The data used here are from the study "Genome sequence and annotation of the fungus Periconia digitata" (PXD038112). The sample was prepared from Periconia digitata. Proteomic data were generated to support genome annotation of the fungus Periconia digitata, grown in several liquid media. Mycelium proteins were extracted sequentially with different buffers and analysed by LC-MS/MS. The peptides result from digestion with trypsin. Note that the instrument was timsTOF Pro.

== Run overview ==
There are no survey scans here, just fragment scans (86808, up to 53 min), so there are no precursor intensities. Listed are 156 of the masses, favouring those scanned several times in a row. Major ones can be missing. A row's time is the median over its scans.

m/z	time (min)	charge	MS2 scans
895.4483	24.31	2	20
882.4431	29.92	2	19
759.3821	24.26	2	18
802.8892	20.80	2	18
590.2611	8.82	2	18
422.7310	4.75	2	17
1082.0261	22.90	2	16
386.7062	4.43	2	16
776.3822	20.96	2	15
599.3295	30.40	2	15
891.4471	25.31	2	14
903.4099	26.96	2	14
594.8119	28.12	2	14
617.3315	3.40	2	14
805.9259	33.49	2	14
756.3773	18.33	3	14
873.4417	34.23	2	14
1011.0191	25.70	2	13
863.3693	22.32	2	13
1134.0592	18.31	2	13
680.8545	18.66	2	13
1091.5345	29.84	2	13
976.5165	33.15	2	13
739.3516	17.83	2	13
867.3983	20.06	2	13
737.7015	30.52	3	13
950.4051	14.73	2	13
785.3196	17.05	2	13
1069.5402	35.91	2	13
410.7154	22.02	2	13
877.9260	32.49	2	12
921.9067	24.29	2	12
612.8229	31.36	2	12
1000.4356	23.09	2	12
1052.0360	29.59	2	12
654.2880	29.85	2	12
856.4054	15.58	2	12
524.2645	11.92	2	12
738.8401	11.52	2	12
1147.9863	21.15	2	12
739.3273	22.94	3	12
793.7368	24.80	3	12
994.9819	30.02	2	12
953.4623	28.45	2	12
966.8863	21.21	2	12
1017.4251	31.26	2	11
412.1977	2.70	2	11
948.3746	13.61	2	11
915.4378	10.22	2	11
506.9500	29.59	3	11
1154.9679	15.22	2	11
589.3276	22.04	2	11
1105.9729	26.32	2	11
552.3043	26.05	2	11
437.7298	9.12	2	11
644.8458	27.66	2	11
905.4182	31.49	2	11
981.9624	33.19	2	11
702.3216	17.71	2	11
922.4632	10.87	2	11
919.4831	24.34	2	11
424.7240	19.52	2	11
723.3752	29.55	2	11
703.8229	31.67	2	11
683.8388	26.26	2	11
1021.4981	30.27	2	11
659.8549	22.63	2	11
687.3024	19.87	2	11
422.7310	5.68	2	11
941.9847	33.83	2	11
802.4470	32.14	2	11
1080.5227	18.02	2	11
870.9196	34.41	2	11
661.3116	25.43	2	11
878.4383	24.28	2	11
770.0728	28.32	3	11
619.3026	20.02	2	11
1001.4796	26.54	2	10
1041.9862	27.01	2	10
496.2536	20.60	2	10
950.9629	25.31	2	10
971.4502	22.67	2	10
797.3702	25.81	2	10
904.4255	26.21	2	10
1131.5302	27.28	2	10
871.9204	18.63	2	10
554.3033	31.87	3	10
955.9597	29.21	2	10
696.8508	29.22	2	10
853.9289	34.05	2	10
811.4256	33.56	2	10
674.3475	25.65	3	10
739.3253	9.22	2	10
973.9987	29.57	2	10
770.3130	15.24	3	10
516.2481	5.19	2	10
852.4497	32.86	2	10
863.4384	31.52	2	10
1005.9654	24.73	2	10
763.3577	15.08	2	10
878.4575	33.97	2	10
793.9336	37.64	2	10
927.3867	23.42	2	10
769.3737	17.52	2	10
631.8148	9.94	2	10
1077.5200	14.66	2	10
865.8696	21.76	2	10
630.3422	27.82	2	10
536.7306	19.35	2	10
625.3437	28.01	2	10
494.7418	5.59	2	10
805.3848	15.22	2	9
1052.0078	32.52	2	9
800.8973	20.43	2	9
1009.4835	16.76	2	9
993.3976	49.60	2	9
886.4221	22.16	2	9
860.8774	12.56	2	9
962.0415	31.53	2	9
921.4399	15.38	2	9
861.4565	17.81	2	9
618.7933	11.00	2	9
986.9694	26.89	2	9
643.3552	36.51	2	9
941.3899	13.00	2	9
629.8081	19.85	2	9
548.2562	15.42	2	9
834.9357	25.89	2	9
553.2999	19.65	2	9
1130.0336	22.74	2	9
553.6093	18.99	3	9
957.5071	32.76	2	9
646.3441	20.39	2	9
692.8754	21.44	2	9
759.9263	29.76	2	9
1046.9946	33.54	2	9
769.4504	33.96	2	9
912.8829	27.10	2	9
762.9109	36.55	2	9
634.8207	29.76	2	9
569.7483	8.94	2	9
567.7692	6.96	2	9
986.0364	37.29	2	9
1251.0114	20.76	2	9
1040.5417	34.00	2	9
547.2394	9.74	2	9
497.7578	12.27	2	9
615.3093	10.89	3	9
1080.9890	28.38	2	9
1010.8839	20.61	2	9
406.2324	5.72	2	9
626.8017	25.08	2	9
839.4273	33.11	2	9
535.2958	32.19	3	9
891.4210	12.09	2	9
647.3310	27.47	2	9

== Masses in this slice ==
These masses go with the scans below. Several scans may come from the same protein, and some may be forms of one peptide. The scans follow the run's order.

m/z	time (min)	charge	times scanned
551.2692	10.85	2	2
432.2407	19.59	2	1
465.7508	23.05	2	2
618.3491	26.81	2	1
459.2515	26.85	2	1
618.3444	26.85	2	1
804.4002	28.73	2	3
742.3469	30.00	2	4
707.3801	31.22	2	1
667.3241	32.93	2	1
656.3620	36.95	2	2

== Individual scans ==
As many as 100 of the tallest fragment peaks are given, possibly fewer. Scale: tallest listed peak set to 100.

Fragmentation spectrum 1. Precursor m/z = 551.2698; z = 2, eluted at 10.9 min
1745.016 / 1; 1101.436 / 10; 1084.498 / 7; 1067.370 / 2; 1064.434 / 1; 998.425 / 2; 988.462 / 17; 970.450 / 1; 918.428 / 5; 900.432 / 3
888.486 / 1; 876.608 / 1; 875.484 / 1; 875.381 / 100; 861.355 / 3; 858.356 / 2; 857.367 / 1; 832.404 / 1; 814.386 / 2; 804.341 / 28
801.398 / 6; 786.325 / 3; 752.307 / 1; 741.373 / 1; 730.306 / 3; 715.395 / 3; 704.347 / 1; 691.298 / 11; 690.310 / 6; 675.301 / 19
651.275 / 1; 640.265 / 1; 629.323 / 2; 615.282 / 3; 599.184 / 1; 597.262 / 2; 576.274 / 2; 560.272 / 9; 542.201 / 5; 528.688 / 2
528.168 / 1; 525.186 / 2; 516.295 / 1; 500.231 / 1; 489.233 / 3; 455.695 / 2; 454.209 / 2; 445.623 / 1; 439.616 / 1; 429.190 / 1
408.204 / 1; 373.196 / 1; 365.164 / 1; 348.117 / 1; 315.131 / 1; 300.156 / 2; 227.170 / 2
Assignment: IIAEDAEGQR
Conf.: 0.99
Protein: phosphoserine phosphatase (PDIGIT_LOCUS285, A0A9W4U3Z9)
Ions assigned: 227.17: b2, 429.19: y8-H2O++, 489.23: y4, 560.27: y5, 675.30: y6, 786.33: y7-H2O, 804.34: y7, 857.37: y8-H2O, 858.36: y8-NH3, 875.38: y8, 970.45: y9-H2O, 988.46: y9

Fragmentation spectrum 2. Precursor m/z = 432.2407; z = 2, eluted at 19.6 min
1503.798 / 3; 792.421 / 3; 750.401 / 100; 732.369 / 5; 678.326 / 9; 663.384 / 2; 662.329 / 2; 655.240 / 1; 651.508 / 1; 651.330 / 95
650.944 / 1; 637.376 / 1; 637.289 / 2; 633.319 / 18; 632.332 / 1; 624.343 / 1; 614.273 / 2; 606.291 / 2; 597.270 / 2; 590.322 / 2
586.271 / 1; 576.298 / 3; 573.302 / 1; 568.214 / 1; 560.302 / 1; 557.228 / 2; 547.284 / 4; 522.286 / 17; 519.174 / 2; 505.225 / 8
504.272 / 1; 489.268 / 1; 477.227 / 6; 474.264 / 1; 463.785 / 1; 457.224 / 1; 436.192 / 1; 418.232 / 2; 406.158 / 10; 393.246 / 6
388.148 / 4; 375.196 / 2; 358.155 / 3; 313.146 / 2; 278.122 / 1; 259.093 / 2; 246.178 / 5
Assignment: IVEEFVK
Conf.: 0.98
Protein: Thioredoxin-like protein (PDIGIT_LOCUS3544, A0A9W4XRW2)
Ions assigned: 246.18: y2, 358.16: int VEE, 388.15: int EEF-H2O, 393.25: y3, 406.16: int EEF, 504.27: y4-H2O, 505.23: int VEEF, 522.29: y4, 633.32: y5-H2O, 651.33: y5, 750.40: y6

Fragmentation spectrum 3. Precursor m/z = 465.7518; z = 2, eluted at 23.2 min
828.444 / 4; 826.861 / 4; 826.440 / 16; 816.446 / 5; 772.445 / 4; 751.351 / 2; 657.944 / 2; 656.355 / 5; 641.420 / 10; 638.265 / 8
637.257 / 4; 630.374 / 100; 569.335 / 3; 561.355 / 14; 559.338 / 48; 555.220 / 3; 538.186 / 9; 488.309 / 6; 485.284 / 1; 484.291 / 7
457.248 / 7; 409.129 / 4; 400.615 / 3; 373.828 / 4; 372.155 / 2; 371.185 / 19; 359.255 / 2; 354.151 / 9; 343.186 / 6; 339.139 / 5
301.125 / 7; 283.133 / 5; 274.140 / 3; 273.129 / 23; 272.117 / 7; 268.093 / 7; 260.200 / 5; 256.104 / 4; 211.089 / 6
Assignment: NWAAEVIK
Conf.: 0.99
Protein: Thioredoxin-like protein (PDIGIT_LOCUS3544, A0A9W4XRW2)
Ions assigned: 260.20: y2, 273.13: a2, 301.13: b2, 354.15: b3-H2O, 359.26: y3, 371.19: int AAEV, 372.16: b3, 457.25: p-NH3++, 488.31: y4, 555.22: b5-NH3, 559.34: y5, 630.37: y6, 816.45: y7

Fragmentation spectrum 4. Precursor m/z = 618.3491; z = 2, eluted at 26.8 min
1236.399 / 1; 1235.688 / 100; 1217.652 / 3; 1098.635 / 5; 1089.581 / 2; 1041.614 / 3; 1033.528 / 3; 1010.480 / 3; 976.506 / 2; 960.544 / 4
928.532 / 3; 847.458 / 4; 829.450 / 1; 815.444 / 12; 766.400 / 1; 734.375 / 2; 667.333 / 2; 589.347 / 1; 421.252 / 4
Assignment: HGIIPESLIEK
Conf.: 0.99
Protein: Thioredoxin-like protein (PDIGIT_LOCUS3544, A0A9W4XRW2)
Ions assigned: 421.25: b4, 589.35: y5, 734.38: b7, 815.44: y7, 829.45: b8-H2O, 847.46: b8, 928.53: y8, 960.54: b9, 1041.61: y9, 1089.58: b10, 1098.64: y10, 1235.69: p

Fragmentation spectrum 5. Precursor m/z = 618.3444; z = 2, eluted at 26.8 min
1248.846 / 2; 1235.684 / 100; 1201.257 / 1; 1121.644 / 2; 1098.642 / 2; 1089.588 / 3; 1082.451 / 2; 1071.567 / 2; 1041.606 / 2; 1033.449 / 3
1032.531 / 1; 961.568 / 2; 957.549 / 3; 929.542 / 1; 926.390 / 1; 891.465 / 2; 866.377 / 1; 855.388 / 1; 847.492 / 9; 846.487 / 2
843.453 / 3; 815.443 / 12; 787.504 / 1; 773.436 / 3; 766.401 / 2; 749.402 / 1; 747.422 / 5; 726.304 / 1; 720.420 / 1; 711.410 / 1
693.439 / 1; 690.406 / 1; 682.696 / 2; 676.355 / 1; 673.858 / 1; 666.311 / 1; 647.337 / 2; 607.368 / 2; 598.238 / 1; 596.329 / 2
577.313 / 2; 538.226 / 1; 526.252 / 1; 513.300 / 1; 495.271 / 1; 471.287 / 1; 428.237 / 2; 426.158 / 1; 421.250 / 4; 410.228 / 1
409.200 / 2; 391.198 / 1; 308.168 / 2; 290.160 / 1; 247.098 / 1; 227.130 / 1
The same precursor as scan 4 and at about the same time. The peaks in common include scan 4's b4, b10, y7, y9 and y10.
Assignment: HGIIPESLIEK
Conf.: 0.90
Protein: Thioredoxin-like protein (PDIGIT_LOCUS3544, A0A9W4XRW2)
Ions assigned: 290.16: b3-H2O, 308.17: b3, 421.25: b4, 647.34: b6, 815.44: y7, 1041.61: y9, 1071.57: b10-H2O, 1089.59: b10, 1098.64: y10, 1235.68: p

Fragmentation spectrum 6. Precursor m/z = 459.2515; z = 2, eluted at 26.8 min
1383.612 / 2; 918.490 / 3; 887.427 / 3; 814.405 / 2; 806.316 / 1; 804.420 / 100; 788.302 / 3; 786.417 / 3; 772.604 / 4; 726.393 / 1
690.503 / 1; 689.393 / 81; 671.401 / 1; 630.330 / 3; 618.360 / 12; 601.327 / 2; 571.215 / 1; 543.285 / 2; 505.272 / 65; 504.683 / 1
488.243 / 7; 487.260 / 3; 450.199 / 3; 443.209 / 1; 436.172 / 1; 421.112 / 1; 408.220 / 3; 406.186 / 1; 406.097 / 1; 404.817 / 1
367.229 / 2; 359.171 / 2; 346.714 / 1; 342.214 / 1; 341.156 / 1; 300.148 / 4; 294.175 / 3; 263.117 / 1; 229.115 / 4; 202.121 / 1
Assignment: LDALPNFK
Conf.: 0.99
Protein: Thioredoxin-like protein (PDIGIT_LOCUS3544, A0A9W4XRW2)
Ions assigned: 229.12: b2, 294.18: y2, 300.15: b3, 359.17: int PNF, 408.22: y3, 487.26: y4-H2O, 488.24: y4-NH3, 505.27: y4, 601.33: y5-NH3, 618.36: y5, 689.39: y6, 786.42: y7-H2O, 804.42: y7

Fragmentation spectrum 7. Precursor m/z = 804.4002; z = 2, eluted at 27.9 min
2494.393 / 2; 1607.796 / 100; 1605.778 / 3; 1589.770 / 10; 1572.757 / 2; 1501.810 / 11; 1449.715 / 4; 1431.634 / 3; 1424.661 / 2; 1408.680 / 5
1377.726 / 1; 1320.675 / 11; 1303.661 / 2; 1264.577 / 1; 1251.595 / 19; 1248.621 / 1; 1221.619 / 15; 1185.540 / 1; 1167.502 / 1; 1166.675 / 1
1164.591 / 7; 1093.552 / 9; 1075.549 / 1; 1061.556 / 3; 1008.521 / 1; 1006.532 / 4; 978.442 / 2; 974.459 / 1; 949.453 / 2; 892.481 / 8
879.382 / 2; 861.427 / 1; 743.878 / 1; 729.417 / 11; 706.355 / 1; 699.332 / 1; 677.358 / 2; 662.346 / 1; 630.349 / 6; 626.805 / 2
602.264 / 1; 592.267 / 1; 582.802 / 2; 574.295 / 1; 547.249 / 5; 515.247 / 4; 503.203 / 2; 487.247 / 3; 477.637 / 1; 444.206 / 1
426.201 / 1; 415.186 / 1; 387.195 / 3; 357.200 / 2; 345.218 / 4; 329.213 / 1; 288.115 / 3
Assignment: SAEVGASNYVDAVVAR
Conf.: 0.99
Protein: Short-chain dehydrogenase/reductase family protein (PDIGIT_LOCUS8532, A0A9W4XNY9)
Ions assigned: 288.12: b3, 345.22: y3, 426.20: b5-H2O, 444.21: b5, 487.25: a6, 515.25: b6, 574.30: y11-NH3++, 582.80: y11++, 602.26: b7, 630.35: y6, 729.42: y7, 879.38: b9, 892.48: y8, 978.44: b10, 1006.53: y9, 1075.55: y10-H2O, 1093.55: y10, 1164.59: y11, 1221.62: y12, 1303.66: y13-NH3, 1320.68: y13, 1449.72: y14, 1607.80: p

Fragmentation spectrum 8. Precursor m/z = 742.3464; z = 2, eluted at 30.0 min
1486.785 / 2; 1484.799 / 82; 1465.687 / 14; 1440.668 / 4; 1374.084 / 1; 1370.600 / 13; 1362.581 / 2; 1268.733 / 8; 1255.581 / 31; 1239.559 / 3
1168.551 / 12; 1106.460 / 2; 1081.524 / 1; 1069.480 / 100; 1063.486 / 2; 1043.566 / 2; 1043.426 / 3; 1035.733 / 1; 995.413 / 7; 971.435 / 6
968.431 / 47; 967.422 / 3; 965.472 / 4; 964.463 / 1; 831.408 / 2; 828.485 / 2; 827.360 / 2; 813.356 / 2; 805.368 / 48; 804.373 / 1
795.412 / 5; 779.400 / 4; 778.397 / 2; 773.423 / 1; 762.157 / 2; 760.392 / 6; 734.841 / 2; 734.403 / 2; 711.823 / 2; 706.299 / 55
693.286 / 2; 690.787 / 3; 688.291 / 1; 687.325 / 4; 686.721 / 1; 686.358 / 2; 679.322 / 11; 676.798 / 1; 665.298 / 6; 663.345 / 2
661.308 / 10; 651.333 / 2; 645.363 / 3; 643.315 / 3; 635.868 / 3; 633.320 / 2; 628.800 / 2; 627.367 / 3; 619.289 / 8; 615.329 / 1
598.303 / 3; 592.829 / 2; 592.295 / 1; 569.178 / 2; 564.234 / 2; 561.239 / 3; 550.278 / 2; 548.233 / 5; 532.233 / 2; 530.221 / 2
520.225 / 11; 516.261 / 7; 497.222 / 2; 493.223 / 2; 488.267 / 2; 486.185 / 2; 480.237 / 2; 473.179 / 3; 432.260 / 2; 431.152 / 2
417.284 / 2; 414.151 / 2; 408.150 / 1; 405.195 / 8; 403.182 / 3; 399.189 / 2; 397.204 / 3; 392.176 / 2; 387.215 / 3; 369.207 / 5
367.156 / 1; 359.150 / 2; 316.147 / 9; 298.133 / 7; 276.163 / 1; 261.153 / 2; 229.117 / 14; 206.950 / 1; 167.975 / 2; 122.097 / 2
Assignment: LDSVTYVWDEEK
Conf.: 0.99
Protein: Thioredoxin-like protein (PDIGIT_LOCUS3544, A0A9W4XRW2)
Ions assigned: 229.12: b2, 298.13: b3-H2O, 316.15: b3, 397.20: b4-H2O, 403.18: y6++, 405.20: y3, 431.15: int WDE, 488.27: a5, 516.26: b5, 520.23: y4, 530.22: int VWDE, 619.29: y10-H2O++, 651.33: a6, 661.31: b6-H2O, 676.80: y11-H2O++, 679.32: b6, 688.29: y5-H2O, 706.30: y5, 760.39: b7-H2O, 778.40: b7, 805.37: y6, 964.46: b8, 968.43: y7, 1069.48: y8, 1168.55: y9, 1255.58: y10, 1370.60: y11

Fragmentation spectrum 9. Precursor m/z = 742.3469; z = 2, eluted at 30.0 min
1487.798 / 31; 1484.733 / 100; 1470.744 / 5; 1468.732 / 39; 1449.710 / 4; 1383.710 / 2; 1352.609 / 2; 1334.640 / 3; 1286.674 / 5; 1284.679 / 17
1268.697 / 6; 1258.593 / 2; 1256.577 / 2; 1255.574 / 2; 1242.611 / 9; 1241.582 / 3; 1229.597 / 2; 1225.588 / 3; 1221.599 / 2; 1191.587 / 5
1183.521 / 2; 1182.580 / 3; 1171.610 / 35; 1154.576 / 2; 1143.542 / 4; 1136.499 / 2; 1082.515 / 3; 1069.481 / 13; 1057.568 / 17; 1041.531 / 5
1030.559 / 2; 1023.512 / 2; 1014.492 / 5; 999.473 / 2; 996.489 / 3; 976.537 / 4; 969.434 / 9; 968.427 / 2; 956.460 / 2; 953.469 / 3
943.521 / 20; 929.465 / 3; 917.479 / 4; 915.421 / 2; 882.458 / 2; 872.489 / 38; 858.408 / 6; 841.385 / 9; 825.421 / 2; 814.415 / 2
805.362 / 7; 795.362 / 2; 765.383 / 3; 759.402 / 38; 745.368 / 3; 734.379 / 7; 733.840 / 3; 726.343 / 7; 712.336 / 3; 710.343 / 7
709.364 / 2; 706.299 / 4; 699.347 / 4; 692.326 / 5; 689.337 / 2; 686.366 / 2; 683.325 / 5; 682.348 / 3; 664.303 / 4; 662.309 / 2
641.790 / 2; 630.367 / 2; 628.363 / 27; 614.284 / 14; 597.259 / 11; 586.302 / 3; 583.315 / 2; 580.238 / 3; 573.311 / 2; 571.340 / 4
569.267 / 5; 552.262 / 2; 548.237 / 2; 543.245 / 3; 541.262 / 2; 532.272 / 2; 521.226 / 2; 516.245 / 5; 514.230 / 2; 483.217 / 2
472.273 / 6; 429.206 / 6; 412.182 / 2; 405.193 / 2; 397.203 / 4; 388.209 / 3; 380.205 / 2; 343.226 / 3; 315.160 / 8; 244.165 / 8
Same precursor as scan 8 and at about the same time. The peaks in common include scan 8's y3, y5, y6, y7, y8 and y10.
Assignment: LDSVTYVWDEEK
Conf.: 0.90
Protein: Thioredoxin-like protein (PDIGIT_LOCUS3544, A0A9W4XRW2)
Ions assigned: 397.20: b4-H2O, 405.19: y3, 706.30: y5, 733.84: p-NH3++, 805.36: y6, 968.43: y7, 1069.48: y8, 1255.57: y10, 1256.58: y10 isotope, 1352.61: y11-H2O

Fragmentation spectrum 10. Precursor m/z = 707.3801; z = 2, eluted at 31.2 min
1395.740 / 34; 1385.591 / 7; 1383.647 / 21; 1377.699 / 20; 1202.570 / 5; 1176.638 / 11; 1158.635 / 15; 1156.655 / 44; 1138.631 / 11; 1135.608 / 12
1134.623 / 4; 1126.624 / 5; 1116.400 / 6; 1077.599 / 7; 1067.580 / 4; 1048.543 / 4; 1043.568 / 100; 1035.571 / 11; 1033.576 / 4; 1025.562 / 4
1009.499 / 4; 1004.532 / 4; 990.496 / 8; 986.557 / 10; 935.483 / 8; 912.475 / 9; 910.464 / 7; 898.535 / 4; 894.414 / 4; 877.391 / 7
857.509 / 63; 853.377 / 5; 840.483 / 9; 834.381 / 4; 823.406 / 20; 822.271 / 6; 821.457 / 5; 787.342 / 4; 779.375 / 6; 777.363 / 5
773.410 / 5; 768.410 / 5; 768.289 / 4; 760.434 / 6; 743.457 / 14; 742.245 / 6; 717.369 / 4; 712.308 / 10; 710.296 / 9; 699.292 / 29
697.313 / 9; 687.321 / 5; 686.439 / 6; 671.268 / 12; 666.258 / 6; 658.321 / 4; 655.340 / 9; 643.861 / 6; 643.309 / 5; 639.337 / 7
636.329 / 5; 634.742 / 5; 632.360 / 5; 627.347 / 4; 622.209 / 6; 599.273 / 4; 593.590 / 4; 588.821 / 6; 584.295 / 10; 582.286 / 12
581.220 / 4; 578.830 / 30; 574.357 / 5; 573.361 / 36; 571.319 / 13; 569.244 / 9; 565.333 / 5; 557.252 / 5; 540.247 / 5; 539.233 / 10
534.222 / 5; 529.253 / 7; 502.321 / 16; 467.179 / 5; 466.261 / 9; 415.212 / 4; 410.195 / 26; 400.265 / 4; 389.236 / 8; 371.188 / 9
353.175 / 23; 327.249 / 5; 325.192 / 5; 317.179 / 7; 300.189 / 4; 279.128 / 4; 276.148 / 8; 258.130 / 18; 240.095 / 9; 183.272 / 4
Assignment: EQLGENGLALLEK
Conf.: 0.99
Protein: PD-(D/E)XK nuclease-like domain-containing protein (PDIGIT_LOCUS15587, A0A9W4XVI3)
Ions assigned: 240.10: b2-H2O, 353.18: b3-H2O, 371.19: b3, 389.24: y3, 502.32: y4, 557.25: b5, 573.36: y5, 578.83: y11++, 686.44: y6, 743.46: y7, 823.41: b8-H2O, 840.48: y8-NH3, 857.51: y8, 894.41: b9-H2O, 986.56: y9, 1025.56: y10-H2O, 1043.57: y10, 1138.63: b11, 1156.66: y11

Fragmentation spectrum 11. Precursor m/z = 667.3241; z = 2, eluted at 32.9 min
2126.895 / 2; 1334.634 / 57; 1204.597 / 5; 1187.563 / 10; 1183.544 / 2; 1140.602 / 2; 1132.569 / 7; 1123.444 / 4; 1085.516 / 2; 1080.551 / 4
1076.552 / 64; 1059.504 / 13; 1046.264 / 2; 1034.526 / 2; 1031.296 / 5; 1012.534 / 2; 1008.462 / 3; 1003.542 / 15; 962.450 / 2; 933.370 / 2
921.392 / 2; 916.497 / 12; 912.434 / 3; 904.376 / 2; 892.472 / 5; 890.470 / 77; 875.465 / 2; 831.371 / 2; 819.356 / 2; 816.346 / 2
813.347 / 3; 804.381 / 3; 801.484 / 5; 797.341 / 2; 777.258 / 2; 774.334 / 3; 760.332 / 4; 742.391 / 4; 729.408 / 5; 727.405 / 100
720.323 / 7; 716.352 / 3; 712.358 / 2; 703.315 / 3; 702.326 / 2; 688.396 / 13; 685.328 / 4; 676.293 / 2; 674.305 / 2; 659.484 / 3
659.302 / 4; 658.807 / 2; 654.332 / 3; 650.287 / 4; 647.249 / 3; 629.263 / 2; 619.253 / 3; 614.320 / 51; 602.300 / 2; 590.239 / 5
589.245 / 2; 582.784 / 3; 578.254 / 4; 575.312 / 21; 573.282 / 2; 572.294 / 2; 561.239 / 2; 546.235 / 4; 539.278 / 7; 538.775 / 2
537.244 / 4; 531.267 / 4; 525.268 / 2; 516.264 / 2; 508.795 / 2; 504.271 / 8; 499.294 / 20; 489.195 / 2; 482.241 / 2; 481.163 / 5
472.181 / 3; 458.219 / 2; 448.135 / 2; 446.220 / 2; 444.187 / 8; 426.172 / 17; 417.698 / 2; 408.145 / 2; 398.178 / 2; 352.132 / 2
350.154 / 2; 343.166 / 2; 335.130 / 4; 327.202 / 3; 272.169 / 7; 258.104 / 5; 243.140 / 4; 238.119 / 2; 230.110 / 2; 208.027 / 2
Assignment: EQWYLDLNPR
Conf.: 0.99
Protein: Thioredoxin-like protein (PDIGIT_LOCUS3544, A0A9W4XRW2)
Ions assigned: 230.11: a2, 258.10: b2, 272.17: y2, 426.17: b3-H2O, 444.19: b3, 499.29: y4, 538.78: y8++, 578.25: int WYLD, 589.25: b4-H2O, 614.32: y5, 658.81: p-NH3++, 702.33: b5-H2O, 703.32: b5-NH3, 720.32: b5, 727.41: y6, 890.47: y7, 1059.50: y8-NH3, 1076.55: y8, 1187.56: y9-NH3, 1204.60: y9

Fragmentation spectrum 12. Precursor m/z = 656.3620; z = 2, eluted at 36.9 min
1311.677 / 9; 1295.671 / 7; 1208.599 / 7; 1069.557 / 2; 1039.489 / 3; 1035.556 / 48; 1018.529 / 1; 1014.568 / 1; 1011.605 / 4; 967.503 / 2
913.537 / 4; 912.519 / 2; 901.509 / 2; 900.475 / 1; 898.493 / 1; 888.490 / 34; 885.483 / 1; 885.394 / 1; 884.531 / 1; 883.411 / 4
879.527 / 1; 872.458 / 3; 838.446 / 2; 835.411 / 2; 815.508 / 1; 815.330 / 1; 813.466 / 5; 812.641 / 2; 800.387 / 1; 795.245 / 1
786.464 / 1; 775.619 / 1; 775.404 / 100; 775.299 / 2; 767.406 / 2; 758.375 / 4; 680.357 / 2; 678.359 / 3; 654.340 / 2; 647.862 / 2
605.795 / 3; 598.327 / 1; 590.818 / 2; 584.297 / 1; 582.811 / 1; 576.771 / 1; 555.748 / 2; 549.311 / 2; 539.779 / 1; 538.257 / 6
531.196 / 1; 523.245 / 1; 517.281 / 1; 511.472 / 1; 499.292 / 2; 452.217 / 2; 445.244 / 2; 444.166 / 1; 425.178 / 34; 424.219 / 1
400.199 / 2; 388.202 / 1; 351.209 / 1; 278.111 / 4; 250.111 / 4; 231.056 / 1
Assignment: NWVVVKPEDIL
Conf.: 0.90
Protein: phosphoserine phosphatase (PDIGIT_LOCUS285, A0A9W4U3Z9)
Ions assigned: 400.20: b3, 590.82: b10++, 598.33: b5, 647.86: p-NH3++, 813.47: y7, 912.52: y8, 1011.61: y9
Probable second peptide in the scan: NYFLPEFLNR (2+), giving 278.11: b2, 425.18: b3, 549.31: y4, 775.40: y6, 888.49: y7, 1035.56: y8

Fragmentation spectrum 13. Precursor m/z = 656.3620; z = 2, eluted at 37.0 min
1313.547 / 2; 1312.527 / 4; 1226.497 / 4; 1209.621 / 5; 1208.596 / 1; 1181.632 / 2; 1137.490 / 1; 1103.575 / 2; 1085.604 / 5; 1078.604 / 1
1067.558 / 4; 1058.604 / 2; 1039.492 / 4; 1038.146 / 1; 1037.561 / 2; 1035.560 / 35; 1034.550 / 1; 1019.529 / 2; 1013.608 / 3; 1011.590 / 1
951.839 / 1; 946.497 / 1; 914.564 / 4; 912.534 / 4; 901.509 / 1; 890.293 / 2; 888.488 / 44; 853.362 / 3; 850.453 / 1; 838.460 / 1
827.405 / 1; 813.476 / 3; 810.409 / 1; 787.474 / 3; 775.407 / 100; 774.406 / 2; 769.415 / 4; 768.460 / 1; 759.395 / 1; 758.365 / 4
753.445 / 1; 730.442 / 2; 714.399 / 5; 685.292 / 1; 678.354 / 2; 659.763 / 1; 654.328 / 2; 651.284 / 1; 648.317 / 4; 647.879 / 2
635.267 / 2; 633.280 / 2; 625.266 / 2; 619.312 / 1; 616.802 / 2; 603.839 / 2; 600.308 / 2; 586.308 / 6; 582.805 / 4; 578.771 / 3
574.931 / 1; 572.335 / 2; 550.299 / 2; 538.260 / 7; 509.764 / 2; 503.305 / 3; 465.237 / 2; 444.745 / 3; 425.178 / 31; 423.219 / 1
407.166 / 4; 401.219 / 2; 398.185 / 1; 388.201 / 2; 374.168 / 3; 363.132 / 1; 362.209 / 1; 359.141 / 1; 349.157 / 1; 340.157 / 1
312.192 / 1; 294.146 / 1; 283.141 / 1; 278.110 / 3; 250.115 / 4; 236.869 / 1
The same precursor as scan 12 and at about the same time. Shared peaks include that scan's y7, y8 and y9.
Assignment: NWVVVKPEDIL
Conf.: 0.90
Protein: phosphoserine phosphatase (PDIGIT_LOCUS285, A0A9W4U3Z9)
Ions assigned: 586.31: y5, 714.40: y6, 813.48: y7, 912.53: y8, 1011.59: y9, 1067.56: b9
Probable second peptide in the scan: NYFLPEFLNR (2+), giving 278.11: b2, 425.18: b3, 678.35: y5, 775.41: y6, 888.49: y7, 1035.56: y8

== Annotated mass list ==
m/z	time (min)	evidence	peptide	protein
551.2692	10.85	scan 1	IIAEDAEGQR	phosphoserine phosphatase (A0A9W4U3Z9)
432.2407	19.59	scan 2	IVEEFVK	Thioredoxin-like protein (A0A9W4XRW2)
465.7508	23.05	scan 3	NWAAEVIK	Thioredoxin-like protein (A0A9W4XRW2)
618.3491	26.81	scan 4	HGIIPESLIEK	Thioredoxin-like protein (A0A9W4XRW2)
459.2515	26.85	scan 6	LDALPNFK	Thioredoxin-like protein (A0A9W4XRW2)
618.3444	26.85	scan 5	HGIIPESLIEK	Thioredoxin-like protein (A0A9W4XRW2)
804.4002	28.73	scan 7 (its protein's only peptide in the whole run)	SAEVGASNYVDAVVAR	Short-chain dehydrogenase/reductase family protein (A0A9W4XNY9) (rests on one peptide)
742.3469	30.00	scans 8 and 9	LDSVTYVWDEEK	Thioredoxin-like protein (A0A9W4XRW2)
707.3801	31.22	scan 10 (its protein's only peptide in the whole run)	EQLGENGLALLEK	PD-(D/E)XK nuclease-like domain-containing protein (A0A9W4XVI3) (rests on one peptide)
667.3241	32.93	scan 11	EQWYLDLNPR	Thioredoxin-like protein (A0A9W4XRW2)
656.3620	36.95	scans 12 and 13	NWVVVKPEDIL	phosphoserine phosphatase (A0A9W4U3Z9)

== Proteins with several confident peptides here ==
- Scans 1, 12 and 13: 2 peptides of phosphoserine phosphatase (PDIGIT_LOCUS285, A0A9W4U3Z9). These scans cover residues 336-345 and 356-366 of its 366 residues.
- Scans 2, 3, 4, 5, 6, 8, 9 and 11: 6 peptides of Thioredoxin-like protein (PDIGIT_LOCUS3544, A0A9W4XRW2). These scans cover residues 46-55, 131-137 and 180-218 of its 237 residues.